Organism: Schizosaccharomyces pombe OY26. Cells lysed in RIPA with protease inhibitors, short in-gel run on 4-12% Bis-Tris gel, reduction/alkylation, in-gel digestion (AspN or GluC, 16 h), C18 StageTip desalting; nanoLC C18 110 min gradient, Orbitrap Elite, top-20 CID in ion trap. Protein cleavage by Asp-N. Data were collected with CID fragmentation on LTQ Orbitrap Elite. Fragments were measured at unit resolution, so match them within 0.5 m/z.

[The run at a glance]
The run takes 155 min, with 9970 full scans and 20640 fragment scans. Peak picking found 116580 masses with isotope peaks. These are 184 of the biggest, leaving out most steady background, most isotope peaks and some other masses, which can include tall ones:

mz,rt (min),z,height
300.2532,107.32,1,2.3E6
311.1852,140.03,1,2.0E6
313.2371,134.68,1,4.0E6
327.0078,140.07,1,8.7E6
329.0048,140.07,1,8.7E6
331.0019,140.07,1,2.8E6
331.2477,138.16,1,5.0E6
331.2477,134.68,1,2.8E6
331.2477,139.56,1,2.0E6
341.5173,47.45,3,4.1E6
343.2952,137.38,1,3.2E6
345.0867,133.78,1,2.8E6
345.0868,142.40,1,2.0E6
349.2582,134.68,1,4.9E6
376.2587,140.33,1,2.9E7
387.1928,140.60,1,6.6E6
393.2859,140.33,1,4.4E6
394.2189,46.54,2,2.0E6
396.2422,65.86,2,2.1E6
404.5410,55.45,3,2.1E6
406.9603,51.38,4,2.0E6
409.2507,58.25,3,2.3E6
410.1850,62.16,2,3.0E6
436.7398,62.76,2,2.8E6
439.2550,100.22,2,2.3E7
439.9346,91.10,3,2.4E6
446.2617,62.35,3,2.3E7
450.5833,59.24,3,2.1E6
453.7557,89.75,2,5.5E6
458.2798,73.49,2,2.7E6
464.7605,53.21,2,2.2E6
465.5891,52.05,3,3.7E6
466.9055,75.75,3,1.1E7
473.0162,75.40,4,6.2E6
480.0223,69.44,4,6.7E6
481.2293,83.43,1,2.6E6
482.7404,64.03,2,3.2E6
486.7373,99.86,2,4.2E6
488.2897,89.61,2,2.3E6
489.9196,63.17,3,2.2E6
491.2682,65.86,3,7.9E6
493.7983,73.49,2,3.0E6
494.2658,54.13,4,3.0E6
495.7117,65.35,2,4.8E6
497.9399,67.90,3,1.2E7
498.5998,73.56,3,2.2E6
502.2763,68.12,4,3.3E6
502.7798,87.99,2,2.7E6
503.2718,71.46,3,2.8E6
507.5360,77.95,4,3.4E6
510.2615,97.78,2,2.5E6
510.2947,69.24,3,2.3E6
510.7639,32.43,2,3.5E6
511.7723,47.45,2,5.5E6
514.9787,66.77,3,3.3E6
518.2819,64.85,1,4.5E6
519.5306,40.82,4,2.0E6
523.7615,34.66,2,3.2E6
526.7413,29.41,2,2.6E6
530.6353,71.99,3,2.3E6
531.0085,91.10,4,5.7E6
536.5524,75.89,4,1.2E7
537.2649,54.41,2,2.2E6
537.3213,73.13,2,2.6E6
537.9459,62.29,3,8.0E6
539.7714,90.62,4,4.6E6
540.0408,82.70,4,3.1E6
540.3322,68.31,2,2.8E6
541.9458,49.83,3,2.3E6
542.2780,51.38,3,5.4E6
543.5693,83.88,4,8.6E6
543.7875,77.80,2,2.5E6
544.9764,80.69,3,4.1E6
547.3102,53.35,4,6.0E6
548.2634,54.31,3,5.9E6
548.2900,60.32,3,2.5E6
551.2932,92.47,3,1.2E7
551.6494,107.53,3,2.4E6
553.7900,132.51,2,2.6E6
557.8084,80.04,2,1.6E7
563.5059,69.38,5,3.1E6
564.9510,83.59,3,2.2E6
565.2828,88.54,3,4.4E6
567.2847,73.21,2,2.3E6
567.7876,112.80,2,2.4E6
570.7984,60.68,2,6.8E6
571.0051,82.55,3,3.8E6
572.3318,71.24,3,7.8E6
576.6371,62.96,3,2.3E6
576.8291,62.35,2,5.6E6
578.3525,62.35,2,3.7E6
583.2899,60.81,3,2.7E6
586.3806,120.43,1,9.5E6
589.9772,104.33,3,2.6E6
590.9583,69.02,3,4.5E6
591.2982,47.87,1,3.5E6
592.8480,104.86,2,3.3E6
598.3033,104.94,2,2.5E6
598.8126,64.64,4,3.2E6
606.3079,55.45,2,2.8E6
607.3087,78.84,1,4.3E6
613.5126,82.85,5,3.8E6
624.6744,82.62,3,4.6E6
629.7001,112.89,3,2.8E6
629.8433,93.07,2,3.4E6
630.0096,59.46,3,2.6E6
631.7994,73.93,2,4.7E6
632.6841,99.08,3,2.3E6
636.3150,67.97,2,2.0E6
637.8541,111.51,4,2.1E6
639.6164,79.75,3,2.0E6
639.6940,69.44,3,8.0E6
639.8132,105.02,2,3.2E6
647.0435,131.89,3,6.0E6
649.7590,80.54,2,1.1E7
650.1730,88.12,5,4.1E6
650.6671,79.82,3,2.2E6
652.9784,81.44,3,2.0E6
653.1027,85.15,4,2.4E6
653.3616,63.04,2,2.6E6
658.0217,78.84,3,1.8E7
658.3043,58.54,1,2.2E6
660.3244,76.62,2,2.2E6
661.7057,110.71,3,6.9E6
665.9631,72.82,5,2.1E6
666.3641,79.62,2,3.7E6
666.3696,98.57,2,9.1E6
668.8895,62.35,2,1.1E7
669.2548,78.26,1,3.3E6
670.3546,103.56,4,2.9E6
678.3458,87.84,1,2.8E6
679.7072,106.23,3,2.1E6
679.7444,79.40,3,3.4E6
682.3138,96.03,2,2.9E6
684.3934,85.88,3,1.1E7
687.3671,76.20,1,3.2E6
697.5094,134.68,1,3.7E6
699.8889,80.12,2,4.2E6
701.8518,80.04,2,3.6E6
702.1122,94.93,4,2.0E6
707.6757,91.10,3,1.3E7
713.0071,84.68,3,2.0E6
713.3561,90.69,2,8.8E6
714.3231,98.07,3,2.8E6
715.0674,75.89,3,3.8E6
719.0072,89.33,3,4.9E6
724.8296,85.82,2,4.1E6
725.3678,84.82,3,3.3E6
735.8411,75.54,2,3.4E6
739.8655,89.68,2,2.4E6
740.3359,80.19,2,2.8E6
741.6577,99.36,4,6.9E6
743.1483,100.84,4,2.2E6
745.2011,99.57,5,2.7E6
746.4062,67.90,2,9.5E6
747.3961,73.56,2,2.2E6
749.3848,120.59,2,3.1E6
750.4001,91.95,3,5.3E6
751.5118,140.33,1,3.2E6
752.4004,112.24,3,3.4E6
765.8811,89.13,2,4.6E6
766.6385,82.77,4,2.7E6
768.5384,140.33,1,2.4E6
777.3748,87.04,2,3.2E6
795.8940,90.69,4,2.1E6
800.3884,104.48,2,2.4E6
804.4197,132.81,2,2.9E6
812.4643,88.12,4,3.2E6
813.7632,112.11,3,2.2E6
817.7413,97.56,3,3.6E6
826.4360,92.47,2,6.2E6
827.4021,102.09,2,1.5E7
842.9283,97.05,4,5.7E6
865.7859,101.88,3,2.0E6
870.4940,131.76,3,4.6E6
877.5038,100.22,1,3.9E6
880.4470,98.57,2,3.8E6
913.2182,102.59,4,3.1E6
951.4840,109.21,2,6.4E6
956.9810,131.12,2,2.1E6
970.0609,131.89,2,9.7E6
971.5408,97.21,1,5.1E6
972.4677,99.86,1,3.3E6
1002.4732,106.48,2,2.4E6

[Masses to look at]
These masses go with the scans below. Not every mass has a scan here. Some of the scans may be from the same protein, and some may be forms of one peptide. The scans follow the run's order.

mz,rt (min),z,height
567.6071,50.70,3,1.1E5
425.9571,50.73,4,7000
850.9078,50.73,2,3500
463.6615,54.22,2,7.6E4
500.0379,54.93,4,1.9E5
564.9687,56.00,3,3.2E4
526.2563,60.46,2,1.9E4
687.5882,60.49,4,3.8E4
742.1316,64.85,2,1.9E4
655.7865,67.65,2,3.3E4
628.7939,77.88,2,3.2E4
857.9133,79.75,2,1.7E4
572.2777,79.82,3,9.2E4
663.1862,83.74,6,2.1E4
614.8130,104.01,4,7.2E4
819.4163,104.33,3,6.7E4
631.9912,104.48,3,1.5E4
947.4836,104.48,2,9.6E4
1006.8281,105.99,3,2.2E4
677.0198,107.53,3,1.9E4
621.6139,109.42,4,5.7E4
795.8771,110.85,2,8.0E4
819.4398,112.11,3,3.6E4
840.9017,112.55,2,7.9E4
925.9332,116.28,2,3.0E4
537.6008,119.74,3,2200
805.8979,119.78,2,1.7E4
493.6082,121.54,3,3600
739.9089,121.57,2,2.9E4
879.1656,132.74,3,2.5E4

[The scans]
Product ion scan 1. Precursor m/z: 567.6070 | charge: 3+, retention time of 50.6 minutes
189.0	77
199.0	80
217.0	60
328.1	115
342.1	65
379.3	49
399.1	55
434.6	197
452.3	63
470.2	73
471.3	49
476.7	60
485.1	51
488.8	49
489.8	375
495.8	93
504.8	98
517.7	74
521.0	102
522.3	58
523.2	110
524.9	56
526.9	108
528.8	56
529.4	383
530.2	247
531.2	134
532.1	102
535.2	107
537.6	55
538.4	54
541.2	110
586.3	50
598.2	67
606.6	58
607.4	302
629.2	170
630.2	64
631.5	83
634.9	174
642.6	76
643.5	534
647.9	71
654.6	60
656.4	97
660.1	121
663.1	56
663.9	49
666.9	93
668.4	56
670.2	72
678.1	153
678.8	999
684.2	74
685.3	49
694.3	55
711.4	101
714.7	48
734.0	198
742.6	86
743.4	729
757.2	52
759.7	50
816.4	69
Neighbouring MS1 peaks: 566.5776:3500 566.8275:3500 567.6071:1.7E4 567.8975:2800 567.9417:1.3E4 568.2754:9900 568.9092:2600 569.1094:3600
Best match: DTEAAAKEQKVGMWH
How sure: confident
Competing matches: none
Source protein: Staphylococcal nuclease domain-containing protein 1 (snd1, Q9Y7U7)
Peaks accounted for:
| m/z | ion |
|---|---|
| 342.1 | y2 |
| 629.2 | y5 |
| 757.2 | y6 |
| 607.4 | y10^2 |
| 678.8 | y12^2 |
| 495.8 | y13^3 |
| 529.4 | y14^3 |
| 217.0 | b2 |
| 816.4 | b8 |
| 586.3 | b11^2 |
| 734.0 | y13-H2O^2 |
| 328.1 | b3-H2O |
| 470.2 | b5-H2O |
| 541.2 | b6-H2O |
| 189.0 | a2 |
| 630.2 | y5 iso1 |

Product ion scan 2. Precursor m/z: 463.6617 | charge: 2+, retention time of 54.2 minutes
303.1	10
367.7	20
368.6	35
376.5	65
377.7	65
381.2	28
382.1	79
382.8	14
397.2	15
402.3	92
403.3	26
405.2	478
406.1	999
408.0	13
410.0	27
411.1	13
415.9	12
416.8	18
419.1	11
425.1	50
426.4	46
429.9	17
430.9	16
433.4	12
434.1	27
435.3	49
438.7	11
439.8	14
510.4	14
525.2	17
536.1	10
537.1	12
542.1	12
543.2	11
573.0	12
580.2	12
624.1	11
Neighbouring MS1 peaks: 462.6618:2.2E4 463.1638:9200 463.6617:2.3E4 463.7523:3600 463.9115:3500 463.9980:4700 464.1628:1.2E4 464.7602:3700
Best match: not identified

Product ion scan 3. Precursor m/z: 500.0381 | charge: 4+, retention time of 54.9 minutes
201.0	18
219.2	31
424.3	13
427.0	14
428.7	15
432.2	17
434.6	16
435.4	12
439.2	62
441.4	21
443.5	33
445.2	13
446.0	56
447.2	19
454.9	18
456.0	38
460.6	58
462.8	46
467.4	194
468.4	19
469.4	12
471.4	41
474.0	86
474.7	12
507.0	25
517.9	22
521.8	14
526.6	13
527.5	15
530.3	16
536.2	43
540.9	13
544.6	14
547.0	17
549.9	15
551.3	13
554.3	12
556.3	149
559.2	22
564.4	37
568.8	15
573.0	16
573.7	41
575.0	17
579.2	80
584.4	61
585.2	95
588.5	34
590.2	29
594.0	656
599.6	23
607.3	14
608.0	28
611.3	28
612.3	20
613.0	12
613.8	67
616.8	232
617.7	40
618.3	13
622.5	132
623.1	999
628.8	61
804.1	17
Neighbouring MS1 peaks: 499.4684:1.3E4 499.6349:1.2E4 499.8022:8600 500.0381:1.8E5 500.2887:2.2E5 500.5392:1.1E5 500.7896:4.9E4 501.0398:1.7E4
Best match: DKAQELLSNLGLKLKEPT
How sure: unlikely
Competing matches: M[Oxidation]WIHLGVISNVLTAVKTV [unlikely]
Different peptides fit this precursor.
Source protein: Peroxide stress-activated histidine kinase mak2 (mak2, O14002), if the peptide is right
Peaks accounted for, taking the likeliest candidate:
| m/z | ion |
|---|---|
| 474.0 | y4 |
| 585.2 | b11^2 |
| 622.5 | y17-H2O^3 or y17-NH3^3 |

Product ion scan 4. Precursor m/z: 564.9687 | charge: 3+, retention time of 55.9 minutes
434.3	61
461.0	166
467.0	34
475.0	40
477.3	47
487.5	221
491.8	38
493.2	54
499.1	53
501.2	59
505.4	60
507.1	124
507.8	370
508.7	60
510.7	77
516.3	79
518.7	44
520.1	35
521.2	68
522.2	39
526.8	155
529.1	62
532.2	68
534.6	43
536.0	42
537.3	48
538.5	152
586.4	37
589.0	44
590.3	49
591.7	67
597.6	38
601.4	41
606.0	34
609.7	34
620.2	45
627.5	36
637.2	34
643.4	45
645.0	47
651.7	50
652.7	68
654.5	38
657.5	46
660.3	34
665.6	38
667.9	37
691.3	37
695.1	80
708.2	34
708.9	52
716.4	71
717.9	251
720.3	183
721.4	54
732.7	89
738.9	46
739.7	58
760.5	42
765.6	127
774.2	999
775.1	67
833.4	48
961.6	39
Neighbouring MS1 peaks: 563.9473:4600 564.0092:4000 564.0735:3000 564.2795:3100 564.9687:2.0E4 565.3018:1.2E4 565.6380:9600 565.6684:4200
Best match: DTFRAELKKSQELQ
How sure: confident
Competing matches: none
Source protein: Mitochondrial import inner membrane translocase subunit tim44 (tim44, O60084)
Peaks accounted for:
| m/z | ion |
|---|---|
| 732.7 | y6 |
| 591.7 | b5 |
| 774.2 | b13^2 |

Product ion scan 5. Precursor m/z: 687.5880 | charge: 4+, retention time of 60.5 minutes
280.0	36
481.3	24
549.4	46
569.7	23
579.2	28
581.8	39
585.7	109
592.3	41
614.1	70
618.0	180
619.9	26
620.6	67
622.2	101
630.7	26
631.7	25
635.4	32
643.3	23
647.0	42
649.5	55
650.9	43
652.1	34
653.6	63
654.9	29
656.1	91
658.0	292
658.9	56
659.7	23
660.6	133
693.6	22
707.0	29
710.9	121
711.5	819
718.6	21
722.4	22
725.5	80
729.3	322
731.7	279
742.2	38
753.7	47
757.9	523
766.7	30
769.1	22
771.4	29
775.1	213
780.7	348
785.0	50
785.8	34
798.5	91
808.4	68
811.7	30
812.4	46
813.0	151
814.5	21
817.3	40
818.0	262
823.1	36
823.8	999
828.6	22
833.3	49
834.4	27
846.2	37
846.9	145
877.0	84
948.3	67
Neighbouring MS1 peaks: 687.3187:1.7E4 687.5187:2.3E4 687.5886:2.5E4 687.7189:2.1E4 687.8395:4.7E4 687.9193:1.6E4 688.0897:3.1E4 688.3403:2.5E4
Best match: no confident match

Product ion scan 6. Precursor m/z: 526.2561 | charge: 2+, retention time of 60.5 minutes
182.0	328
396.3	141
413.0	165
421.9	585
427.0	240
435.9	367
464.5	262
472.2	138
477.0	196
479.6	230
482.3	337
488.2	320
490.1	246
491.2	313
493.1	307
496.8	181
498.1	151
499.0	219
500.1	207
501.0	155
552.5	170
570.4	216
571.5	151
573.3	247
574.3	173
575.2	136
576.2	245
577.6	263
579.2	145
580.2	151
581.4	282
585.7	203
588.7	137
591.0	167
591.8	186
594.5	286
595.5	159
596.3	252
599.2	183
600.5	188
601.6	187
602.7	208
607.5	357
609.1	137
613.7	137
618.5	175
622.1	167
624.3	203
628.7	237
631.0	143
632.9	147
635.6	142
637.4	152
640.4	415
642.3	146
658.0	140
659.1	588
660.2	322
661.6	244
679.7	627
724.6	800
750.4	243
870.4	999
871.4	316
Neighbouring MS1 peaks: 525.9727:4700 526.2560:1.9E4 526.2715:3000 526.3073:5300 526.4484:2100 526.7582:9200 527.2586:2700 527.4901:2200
Best match: DSVDRSPIY
How sure: confident
Competing matches: none
Source protein: Staphylococcal nuclease domain-containing protein 1 (snd1, Q9Y7U7)
Peaks accounted for:
| m/z | ion |
|---|---|
| 182.0 | y1 |
| 750.4 | y6 |
| 573.3 | b5 |
| 870.4 | b8 |
| 435.9 | b8^2 |
| 642.3 | b6-H2O |
| 871.4 | b8 iso1 |

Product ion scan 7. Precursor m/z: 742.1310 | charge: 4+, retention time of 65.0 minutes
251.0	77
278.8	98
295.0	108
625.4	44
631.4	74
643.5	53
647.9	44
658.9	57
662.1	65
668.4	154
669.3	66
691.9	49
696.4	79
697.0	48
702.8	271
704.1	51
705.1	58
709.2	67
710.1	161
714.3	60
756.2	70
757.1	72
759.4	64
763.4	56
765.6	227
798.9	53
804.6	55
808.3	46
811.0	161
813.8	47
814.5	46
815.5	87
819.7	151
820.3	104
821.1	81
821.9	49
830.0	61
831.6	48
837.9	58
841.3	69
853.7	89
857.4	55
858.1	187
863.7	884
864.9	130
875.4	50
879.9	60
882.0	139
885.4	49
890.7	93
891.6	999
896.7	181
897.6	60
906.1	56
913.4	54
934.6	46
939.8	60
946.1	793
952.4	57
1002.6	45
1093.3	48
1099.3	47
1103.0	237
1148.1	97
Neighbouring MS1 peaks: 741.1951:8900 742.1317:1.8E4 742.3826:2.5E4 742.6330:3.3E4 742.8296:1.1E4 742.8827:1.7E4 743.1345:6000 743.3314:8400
Best match: DYVPPEKKAASTEKESENTVKEPIYL
How sure: probable
Competing matches: none
Source protein: Staphylococcal nuclease domain-containing protein 1 (snd1, Q9Y7U7)
Peaks accounted for:
| m/z | ion |
|---|---|
| 295.0 | y2 |
| 890.7 | y15^2 |
| 863.7 | y23^3 |
| 896.7 | y24^3 |
| 1002.6 | b18^2 |
| 1103.0 | b20^2 |
| 853.7 | b23^3 |
| 891.6 | b24^3 |
| 251.0 | a2 |

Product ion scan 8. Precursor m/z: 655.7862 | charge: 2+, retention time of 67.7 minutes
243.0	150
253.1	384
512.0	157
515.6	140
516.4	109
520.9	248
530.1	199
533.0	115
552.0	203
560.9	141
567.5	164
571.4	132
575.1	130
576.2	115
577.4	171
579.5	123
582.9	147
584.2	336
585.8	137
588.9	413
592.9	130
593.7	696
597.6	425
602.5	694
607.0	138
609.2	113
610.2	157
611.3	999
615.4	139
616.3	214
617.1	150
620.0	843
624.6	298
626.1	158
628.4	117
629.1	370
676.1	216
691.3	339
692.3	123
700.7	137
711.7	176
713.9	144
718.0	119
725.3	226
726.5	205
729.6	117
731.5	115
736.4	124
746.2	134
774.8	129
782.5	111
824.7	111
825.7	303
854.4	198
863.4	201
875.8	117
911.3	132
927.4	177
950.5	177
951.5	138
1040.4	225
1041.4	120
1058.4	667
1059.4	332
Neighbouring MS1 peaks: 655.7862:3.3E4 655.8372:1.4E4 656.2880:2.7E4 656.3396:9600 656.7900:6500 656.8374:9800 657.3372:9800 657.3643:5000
Best match: DGSTSSRYGFYA
How sure: confident
Competing matches: none
Source protein: Mitochondrial import inner membrane translocase subunit tim44 (tim44, O60084)
Peaks accounted for:
| m/z | ion |
|---|---|
| 253.1 | y2 |
| 863.4 | y7 |
| 950.5 | y8 |
| 691.3 | b7 |
| 854.4 | b8 |
| 911.3 | b9 |
| 1058.4 | b10 |
| 611.3 | b11^2 |
| 1040.4 | b10-H2O |
| 692.3 | b7 iso1 |
| 951.5 | y8 iso1 |
| 1059.4 | b10 iso1 |

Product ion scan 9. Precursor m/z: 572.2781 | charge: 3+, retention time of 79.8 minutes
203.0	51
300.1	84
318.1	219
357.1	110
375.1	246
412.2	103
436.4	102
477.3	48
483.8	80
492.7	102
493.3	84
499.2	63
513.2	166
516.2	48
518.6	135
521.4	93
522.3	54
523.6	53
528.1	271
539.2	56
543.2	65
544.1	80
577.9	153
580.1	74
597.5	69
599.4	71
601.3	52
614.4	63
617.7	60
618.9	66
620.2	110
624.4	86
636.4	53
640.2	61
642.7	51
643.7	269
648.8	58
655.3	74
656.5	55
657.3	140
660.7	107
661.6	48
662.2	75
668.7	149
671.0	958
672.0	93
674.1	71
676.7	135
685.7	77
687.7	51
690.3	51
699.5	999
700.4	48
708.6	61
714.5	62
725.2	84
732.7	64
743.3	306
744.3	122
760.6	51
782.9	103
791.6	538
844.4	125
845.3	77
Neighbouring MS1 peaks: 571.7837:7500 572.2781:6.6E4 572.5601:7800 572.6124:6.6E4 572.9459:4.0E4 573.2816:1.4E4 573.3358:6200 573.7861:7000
Best match: DHAQQYKLGIWGPSD
How sure: confident
Competing matches: none
Source protein: Staphylococcal nuclease domain-containing protein 1 (snd1, Q9Y7U7)
Peaks accounted for:
| m/z | ion |
|---|---|
| 318.1 | y3 |
| 375.1 | y4 |
| 844.4 | y8 |
| 580.1 | b5 |
| 743.3 | b6 |
| 436.4 | b7^2 |
| 492.7 | b8^2 |
| 521.4 | b9^2 |
| 577.9 | b10^2 |
| 671.0 | b11^2 |
| 699.5 | b12^2 |
| 791.6 | b14^2 |
| 203.0 | y2-H2O |
| 300.1 | y3-H2O |
| 543.2 | y5-H2O |
| 725.2 | b6-H2O |
| 483.8 | b8-H2O^2 |
| 528.1 | b14^3 or y14-H2O^3 |
| 744.3 | b6 iso1 |
| 845.3 | y8 iso1 |

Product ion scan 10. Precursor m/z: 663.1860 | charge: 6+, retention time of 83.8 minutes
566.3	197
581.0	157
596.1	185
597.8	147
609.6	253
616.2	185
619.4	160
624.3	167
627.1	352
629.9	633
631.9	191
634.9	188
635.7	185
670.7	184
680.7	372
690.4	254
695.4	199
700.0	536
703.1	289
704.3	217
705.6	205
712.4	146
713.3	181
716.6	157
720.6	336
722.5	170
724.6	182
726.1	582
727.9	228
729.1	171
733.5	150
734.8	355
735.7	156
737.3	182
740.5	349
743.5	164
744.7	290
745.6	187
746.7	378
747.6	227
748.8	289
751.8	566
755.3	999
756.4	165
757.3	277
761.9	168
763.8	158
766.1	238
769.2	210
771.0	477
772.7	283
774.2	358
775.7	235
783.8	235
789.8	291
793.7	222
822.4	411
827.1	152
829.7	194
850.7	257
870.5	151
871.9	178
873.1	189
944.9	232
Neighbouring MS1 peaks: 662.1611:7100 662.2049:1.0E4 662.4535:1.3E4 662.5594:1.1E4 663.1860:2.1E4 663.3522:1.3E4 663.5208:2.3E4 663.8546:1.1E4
Best match: DSFNILIKDNAKKITEKQFSLAYVEC[Carbamidomethyl]PRFRREG with an M+1 precursor
How sure: likely
Competing matches: none
Source protein: Staphylococcal nuclease domain-containing protein 1 (snd1, Q9Y7U7), if the peptide is right
Peaks accounted for:
| m/z | ion |
|---|---|
| 690.4 | b6 |
| 680.7 | b12^2 |

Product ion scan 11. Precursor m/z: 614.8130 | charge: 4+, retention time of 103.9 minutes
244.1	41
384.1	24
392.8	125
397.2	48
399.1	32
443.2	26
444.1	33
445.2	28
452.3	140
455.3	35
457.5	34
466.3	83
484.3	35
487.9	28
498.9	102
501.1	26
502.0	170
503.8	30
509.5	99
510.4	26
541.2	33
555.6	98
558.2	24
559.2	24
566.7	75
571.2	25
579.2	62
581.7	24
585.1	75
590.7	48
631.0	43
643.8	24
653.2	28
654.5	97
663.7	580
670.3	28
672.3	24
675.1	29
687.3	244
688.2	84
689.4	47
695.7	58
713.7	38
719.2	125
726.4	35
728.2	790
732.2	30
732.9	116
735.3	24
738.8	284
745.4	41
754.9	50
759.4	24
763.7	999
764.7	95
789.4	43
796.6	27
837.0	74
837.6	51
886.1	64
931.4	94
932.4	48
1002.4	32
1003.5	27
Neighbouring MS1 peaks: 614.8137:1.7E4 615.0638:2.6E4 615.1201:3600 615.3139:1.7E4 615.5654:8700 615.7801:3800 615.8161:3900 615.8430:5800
Best match: DQEKGEPFAEESLSLAKSLLQH
How sure: confident
Competing matches: none
Source protein: Staphylococcal nuclease domain-containing protein 1 (snd1, Q9Y7U7)
Peaks accounted for:
| m/z | ion |
|---|---|
| 397.2 | y3 |
| 796.6 | y7 |
| 498.9 | y9^2 |
| 555.6 | y10^2 |
| 663.7 | y12^2 |
| 728.2 | y13^2 |
| 763.7 | y14^2 |
| 509.5 | y14^3 |
| 837.0 | y15^2 |
| 738.8 | y20^3 |
| 244.1 | b2 |
| 558.2 | b5 |
| 687.3 | b6 |
| 392.8 | b7^2 |
| 931.4 | b8 |
| 466.3 | b8^2 |
| 1002.4 | b9 |
| 502.0 | b9^2 |
| 654.5 | y12-H2O^2 |
| 541.2 | b5-NH3 |
| 670.3 | b6-NH3 |
| 688.2 | b6 iso1 |
| 932.4 | b8 iso1 |

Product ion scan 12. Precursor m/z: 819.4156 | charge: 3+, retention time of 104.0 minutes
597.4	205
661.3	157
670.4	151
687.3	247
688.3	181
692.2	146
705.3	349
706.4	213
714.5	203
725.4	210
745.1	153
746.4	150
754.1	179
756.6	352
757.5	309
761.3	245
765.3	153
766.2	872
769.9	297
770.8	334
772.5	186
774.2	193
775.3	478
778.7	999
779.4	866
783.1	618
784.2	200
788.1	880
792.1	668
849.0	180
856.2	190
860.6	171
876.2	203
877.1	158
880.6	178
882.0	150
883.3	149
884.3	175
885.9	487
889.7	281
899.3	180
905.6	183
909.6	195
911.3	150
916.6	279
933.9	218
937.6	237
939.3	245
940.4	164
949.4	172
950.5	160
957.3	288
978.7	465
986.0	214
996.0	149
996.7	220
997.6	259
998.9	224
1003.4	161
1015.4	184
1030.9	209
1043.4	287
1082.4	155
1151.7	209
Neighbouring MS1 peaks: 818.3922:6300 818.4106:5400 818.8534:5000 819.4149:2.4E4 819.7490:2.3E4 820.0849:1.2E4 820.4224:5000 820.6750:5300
Best match: DQEKGEPFAEESLSLAKSLLQH
How sure: probable
Competing matches: none
Source protein: Staphylococcal nuclease domain-containing protein 1 (snd1, Q9Y7U7)
Peaks accounted for:
| m/z | ion |
|---|---|
| 597.4 | y5 |
| 725.4 | y6 |
| 909.6 | y8 |
| 996.7 | y9 |
| 885.9 | y16^2 |
| 978.7 | y18^2 |
| 687.3 | b6 |

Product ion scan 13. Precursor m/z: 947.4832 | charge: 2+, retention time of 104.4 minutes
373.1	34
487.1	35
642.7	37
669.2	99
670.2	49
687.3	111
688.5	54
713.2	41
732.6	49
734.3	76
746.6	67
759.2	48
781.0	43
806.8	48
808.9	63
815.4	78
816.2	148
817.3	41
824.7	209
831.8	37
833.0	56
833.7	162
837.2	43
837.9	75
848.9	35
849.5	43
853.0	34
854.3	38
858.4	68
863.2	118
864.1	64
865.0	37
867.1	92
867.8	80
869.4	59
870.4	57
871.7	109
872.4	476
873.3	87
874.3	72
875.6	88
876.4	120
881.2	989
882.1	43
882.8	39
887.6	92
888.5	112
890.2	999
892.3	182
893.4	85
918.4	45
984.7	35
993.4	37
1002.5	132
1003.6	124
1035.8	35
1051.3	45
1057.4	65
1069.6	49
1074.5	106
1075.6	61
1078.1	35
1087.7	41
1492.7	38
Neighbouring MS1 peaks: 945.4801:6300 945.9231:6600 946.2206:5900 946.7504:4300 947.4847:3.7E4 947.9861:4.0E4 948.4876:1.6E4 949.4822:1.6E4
Best match: DYGSVEQIPFKNISSLP
How sure: probable
Competing matches: none
Source protein: Staphylococcal nuclease domain-containing protein 1 (snd1, Q9Y7U7)
Peaks accounted for:
| m/z | ion |
|---|---|
| 1002.5 | y9 |
| 687.3 | y12^2 |
| 892.3 | b8 |
| 833.7 | b15^2 |
| 887.6 | y8-H2O |
| 888.5 | y8-NH3 |
| 881.2 | y16-H2O^2 or b16-H2O^2 |
| 890.2 | y16^2 or b16^2 |
| 893.4 | b8 iso1 |

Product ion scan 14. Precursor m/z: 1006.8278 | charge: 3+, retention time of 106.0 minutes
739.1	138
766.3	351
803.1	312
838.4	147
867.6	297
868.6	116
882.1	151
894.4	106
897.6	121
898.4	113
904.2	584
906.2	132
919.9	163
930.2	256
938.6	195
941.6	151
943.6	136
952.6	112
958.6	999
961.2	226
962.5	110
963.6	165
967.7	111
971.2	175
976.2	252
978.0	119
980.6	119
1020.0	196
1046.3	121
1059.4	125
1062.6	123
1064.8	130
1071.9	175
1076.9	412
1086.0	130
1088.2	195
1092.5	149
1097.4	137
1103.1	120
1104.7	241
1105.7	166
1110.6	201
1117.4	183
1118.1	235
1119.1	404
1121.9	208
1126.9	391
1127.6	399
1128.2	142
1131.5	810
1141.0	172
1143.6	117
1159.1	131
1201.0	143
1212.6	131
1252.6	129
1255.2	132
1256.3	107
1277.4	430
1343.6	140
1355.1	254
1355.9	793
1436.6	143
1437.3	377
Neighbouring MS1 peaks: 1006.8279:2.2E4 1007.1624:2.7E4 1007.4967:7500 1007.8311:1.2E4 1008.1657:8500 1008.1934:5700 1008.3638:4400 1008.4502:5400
Best match: DLVYSELEKNEGNLASLYLTGNERYAG
How sure: probable
Competing matches: none
Source protein: Bis(5'-nucleosyl)-tetraphosphatase [asymmetrical] (aph1, P49776)
Peaks accounted for:
| m/z | ion |
|---|---|
| 766.3 | y7 |
| 980.6 | y9 |
| 1143.6 | y10 |
| 1343.6 | y12 |
| 803.1 | b14^2 |
| 838.4 | b15^2 |
| 882.1 | b16^2 |
| 938.6 | b17^2 |
| 1020.0 | b18^2 |
| 1076.9 | b19^2 |
| 1126.9 | b20^2 |
| 1277.4 | b23^2 |
| 1355.1 | b24^2 |
| 904.2 | b24^3 |

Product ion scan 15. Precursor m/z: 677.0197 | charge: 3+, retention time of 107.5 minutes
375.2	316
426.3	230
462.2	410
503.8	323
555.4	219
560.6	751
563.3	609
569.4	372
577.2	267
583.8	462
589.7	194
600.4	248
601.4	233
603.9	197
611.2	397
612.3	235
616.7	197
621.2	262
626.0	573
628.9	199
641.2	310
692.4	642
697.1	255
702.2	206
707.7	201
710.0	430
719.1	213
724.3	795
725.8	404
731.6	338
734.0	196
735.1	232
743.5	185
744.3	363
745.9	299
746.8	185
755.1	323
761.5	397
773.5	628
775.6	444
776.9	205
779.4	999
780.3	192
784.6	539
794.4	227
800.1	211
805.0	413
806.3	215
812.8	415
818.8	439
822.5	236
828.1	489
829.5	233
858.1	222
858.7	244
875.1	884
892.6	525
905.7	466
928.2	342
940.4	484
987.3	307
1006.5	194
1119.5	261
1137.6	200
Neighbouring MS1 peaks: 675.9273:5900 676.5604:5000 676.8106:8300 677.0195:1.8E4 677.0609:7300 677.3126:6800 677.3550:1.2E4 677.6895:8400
Best match: DEHLTIVESLLSETSTVR
How sure: confident
Competing matches: none
Source protein: Probable cytosolic Fe-S cluster assembly factor SPAC806.02c (SPAC806.02c, Q9UT57)
Peaks accounted for:
| m/z | ion |
|---|---|
| 375.2 | y3 |
| 462.2 | y4 |
| 563.3 | y5 |
| 692.4 | y6 |
| 779.4 | y7 |
| 892.6 | y8 |
| 611.2 | y11^2 |
| 1137.6 | b10 |
| 569.4 | b10^2 |
| 626.0 | b11^2 |
| 734.0 | b13^2 |
| 784.6 | b14^2 |
| 828.1 | b15^2 |
| 928.2 | b17^2 |
| 1006.5 | b9-H2O |
| 503.8 | y9^2 or b9-H2O^2 |
| 780.3 | y7 iso1 |

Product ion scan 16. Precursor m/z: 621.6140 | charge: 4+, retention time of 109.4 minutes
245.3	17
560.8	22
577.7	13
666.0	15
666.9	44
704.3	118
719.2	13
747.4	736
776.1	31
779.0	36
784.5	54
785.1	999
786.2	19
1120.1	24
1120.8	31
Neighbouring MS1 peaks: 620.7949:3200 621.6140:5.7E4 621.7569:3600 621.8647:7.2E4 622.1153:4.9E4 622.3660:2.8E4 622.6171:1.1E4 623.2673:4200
Best match: DEAKQFVVTRLLQRNVVIELL
How sure: probable
Competing matches: none
Source protein: Staphylococcal nuclease domain-containing protein 1 (snd1, Q9Y7U7)
Peaks accounted for:
| m/z | ion |
|---|---|
| 704.3 | b18^3 |
| 785.1 | b20^3 |
| 747.4 | y19^3 or b19^3 |

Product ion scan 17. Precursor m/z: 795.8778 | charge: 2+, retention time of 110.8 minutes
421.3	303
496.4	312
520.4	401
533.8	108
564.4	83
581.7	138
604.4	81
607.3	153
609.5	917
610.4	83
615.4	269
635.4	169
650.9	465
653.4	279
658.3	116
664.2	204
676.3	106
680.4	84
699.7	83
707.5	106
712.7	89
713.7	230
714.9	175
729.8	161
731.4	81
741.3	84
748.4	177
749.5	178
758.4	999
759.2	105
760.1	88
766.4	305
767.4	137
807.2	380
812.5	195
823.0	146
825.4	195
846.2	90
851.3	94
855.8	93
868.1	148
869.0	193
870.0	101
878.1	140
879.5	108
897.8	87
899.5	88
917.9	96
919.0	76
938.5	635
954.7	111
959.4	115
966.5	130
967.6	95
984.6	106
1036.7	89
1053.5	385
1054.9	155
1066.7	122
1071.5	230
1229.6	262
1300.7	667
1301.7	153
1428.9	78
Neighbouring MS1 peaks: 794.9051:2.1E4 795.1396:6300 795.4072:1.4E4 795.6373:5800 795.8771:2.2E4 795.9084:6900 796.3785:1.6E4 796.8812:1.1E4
Best match: [Acetyl]-SQYVSSMIKYAQSG
How sure: confident
Competing matches: none
Source protein: Staphylococcal nuclease domain-containing protein 1 (snd1, Q9Y7U7)
Peaks accounted for:
| m/z | ion |
|---|---|
| 653.4 | y6 |
| 766.4 | y7 |
| 984.6 | y9 |
| 1071.5 | y10 |
| 731.4 | y13^2 |
| 421.3 | b3 |
| 520.4 | b4 |
| 607.3 | b5 |
| 825.4 | b7 |
| 938.5 | b8 |
| 1066.7 | b9 |
| 1229.6 | b10 |
| 1300.7 | b11 |
| 650.9 | b11^2 |
| 1428.9 | b12 |
| 758.4 | b13^2 |
| 635.4 | y6-H2O |
| 879.5 | y8-H2O |
| 676.3 | b6-H2O |
| 767.4 | y7 iso1 |
| 1301.7 | b11 iso1 |

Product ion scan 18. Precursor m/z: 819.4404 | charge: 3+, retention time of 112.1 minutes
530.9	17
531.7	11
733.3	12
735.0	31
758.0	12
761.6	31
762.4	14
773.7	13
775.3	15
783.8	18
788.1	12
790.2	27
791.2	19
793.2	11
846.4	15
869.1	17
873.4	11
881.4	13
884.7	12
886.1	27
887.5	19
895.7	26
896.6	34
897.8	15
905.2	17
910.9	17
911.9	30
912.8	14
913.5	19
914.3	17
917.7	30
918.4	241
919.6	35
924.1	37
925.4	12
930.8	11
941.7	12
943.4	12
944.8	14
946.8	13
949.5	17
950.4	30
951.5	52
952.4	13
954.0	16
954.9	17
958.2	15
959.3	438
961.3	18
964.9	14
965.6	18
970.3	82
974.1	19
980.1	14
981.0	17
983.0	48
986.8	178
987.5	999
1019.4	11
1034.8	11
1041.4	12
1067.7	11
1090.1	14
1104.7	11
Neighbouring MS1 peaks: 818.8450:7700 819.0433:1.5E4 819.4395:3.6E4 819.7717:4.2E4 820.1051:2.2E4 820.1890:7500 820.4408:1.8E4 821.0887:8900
Best match: DERKTIPGMLAALTLELLDKND
How sure: probable
Competing matches: none
Source protein: Spindle assembly checkpoint component mad1 (mad1, P87169)
Peaks accounted for:
| m/z | ion |
|---|---|
| 959.3 | y8 |
| 918.4 | b17-H2O^2 or b17-NH3^2 |

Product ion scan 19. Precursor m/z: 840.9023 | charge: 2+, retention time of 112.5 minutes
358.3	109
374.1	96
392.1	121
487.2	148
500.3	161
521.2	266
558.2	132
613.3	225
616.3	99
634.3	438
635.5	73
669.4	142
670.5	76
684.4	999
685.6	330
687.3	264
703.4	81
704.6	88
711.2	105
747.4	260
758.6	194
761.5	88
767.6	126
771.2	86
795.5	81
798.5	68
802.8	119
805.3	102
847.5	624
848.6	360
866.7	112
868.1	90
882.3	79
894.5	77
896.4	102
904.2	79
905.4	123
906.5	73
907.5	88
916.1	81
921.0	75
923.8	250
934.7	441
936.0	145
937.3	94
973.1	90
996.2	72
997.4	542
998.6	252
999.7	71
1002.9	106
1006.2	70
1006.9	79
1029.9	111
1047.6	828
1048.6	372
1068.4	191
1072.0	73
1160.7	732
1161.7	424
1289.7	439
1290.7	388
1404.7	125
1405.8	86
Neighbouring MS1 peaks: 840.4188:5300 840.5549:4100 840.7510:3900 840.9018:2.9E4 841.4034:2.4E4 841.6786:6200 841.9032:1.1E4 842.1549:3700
Best match: DLDRIAYSLLEDEE
How sure: confident
Competing matches: none
Source protein: Small ribosomal subunit protein eS19B (rps1902, P79016)
Peaks accounted for:
| m/z | ion |
|---|---|
| 392.1 | y3 |
| 521.2 | y4 |
| 634.3 | y5 |
| 747.4 | y6 |
| 997.4 | y8 |
| 1068.4 | y9 |
| 669.4 | y11^2 |
| 500.3 | b4 |
| 613.3 | b5 |
| 684.4 | b6 |
| 847.5 | b7 |
| 934.7 | b8 |
| 1047.6 | b9 |
| 1160.7 | b10 |
| 1289.7 | b11 |
| 1404.7 | b12 |
| 767.6 | b13^2 |
| 374.1 | y3-H2O |
| 616.3 | y5-H2O |
| 685.6 | b6 iso1 |
| 848.6 | b7 iso1 |
| 998.6 | y8 iso1 |
| 1048.6 | b9 iso1 |
| 1161.7 | b10 iso1 |
| 1290.7 | b11 iso1 |
| 1405.8 | b12 iso1 |

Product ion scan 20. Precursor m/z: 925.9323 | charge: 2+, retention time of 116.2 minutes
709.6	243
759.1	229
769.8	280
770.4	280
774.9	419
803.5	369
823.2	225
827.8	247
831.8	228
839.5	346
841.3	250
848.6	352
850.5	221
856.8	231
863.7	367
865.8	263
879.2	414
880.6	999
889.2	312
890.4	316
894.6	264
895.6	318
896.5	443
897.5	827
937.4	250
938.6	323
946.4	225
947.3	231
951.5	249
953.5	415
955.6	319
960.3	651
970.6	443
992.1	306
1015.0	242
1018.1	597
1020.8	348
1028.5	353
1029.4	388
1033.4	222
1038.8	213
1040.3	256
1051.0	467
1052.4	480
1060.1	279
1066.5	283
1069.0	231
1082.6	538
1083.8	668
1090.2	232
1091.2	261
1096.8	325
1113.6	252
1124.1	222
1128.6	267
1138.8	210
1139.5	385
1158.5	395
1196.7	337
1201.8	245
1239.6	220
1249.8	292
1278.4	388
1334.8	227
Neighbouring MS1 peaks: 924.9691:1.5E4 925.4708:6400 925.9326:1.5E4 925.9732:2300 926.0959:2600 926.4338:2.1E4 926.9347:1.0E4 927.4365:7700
Best match: unidentified

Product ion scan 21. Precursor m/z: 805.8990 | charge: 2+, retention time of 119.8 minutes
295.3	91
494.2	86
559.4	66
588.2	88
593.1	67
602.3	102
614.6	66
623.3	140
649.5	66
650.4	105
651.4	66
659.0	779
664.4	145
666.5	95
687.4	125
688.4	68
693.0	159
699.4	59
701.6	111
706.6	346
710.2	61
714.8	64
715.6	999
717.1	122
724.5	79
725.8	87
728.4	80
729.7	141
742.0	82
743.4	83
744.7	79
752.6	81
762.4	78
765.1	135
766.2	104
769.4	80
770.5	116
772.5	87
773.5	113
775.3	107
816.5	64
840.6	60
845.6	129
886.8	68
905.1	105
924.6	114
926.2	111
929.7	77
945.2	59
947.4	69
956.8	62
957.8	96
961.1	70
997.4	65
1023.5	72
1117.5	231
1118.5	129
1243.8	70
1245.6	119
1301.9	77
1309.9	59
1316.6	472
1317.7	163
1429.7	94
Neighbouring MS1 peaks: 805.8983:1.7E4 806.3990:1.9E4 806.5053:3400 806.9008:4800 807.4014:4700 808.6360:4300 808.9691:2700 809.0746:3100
Best match: DWGSAAVEMGLKALY
How sure: confident
Competing matches: none
Source protein: 6,7-dimethyl-8-ribityllumazine synthase (rib4, Q9UUB1)
Peaks accounted for:
| m/z | ion |
|---|---|
| 295.3 | y2 |
| 494.2 | y4 |
| 664.4 | y6 |
| 924.6 | y8 |
| 1023.5 | y9 |
| 588.2 | b6 |
| 687.4 | b7 |
| 947.4 | b9 |
| 1117.5 | b11 |
| 1245.6 | b12 |
| 623.3 | b12^2 |
| 1316.6 | b13 |
| 659.0 | b13^2 |
| 1429.7 | b14 |
| 715.6 | b14^2 |
| 706.6 | b14-H2O^2 |
| 688.4 | b7 iso1 |
| 1118.5 | b11 iso1 |
| 1317.7 | b13 iso1 |

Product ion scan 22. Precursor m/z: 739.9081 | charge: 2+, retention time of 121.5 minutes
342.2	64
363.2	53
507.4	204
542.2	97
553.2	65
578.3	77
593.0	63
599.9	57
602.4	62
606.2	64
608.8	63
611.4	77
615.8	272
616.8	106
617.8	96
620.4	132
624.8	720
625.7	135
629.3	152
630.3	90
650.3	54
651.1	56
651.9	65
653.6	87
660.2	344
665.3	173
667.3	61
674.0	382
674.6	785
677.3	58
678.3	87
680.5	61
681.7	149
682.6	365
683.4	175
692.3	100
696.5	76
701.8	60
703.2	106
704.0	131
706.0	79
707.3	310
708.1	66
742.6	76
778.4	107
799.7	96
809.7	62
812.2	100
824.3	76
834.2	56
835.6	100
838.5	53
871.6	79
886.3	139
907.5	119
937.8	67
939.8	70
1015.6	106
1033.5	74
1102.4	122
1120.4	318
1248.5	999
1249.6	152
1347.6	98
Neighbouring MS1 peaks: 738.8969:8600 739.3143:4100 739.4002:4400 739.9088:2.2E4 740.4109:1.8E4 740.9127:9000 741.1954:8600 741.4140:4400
Best match: DLIEASLGSFSKVL
How sure: confident
Competing matches: none
Source protein: Uncharacterized oxidoreductase C3A11.11c (SPAC3A11.11c, O14125)
Peaks accounted for:
| m/z | ion |
|---|---|
| 680.5 | y6 |
| 682.6 | y13^2 |
| 542.2 | b5 |
| 629.3 | b6 |
| 886.3 | b9 |
| 1033.5 | b10 |
| 1120.4 | b11 |
| 1248.5 | b12 |
| 624.8 | b12^2 |
| 1347.6 | b13 |
| 674.6 | b13^2 |
| 611.4 | b6-H2O |
| 1102.4 | b11-H2O |
| 1249.6 | b12 iso1 |

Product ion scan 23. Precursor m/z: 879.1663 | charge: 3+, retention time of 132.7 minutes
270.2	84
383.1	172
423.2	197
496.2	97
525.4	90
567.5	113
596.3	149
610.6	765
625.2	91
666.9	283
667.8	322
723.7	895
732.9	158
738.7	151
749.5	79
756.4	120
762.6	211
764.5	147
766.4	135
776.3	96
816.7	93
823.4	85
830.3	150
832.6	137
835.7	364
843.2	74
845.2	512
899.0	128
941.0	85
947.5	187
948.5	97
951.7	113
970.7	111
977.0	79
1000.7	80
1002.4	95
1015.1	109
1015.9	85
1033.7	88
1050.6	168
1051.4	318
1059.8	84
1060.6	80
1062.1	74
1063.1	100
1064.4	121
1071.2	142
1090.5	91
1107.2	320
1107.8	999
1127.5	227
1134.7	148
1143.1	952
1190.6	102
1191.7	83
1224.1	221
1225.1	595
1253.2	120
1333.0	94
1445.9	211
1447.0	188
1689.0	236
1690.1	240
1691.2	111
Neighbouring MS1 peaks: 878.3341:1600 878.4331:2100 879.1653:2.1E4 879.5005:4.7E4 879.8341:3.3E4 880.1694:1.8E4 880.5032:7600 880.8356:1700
Best match: unassigned

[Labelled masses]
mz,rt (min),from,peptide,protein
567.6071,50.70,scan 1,DTEAAAKEQKVGMWH,snd1
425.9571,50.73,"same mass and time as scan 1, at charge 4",DTEAAAKEQKVGMWH,snd1
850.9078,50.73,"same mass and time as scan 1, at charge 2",DTEAAAKEQKVGMWH,snd1
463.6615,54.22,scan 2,not assigned,-
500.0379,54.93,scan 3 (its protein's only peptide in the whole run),DKAQELLSNLGLKLKEPT (only a guess),"mak2, if the peptide is right (rests on one peptide)"
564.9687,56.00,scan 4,DTFRAELKKSQELQ,tim44
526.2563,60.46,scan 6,DSVDRSPIY,snd1
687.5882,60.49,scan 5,not assigned,-
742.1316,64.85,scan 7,DYVPPEKKAASTEKESENTVKEPIYL,snd1
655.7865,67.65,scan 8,DGSTSSRYGFYA,tim44
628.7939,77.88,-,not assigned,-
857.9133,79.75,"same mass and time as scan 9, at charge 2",DHAQQYKLGIWGPSD,snd1
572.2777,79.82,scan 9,DHAQQYKLGIWGPSD,snd1
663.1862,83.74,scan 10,DSFNILIKDNAKKITEKQFSLAYVEC[Carbamidomethyl]PRFRREG with an M+1 precursor (uncertain),"snd1, if the peptide is right"
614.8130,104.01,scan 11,DQEKGEPFAEESLSLAKSLLQH,snd1
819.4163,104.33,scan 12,DQEKGEPFAEESLSLAKSLLQH,snd1
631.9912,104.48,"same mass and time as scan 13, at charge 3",DYGSVEQIPFKNISSLP,snd1
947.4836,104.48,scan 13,DYGSVEQIPFKNISSLP,snd1
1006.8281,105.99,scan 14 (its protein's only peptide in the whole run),DLVYSELEKNEGNLASLYLTGNERYAG,aph1 (rests on one peptide)
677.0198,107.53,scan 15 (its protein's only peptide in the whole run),DEHLTIVESLLSETSTVR,SPAC806.02c (rests on one peptide)
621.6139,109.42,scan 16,DEAKQFVVTRLLQRNVVIELL,snd1
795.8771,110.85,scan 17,[Acetyl]-SQYVSSMIKYAQSG,snd1
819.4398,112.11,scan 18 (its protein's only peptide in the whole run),DERKTIPGMLAALTLELLDKND,mad1 (rests on one peptide)
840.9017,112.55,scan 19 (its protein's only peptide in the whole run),DLDRIAYSLLEDEE,rps1902 (rests on one peptide)
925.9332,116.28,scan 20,not assigned,-
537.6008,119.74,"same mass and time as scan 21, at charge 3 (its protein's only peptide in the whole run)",DWGSAAVEMGLKALY,rib4 (rests on one peptide)
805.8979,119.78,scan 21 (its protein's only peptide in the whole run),DWGSAAVEMGLKALY,rib4 (rests on one peptide)
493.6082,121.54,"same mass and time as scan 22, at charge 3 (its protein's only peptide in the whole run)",DLIEASLGSFSKVL,SPAC3A11.11c (rests on one peptide)
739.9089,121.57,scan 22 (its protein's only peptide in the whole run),DLIEASLGSFSKVL,SPAC3A11.11c (rests on one peptide)
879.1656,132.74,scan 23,not assigned,-

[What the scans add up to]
- Scans 1, 6, 7, 9, 11, 12, 13, 16 and 17: 8 peptides of Staphylococcal nuclease domain-containing protein 1 (snd1, Q9Y7U7). These scans cover residues 2-15, 130-144, 227-247, 436-444, 535-556, 611-651 and 733-749 of its 878 residues. Scan 10 may belong here too.
- Scans 4 and 8: 2 peptides of Mitochondrial import inner membrane translocase subunit tim44 (tim44, O60084). These scans cover residues 41-54 and 158-169 of its 427 residues.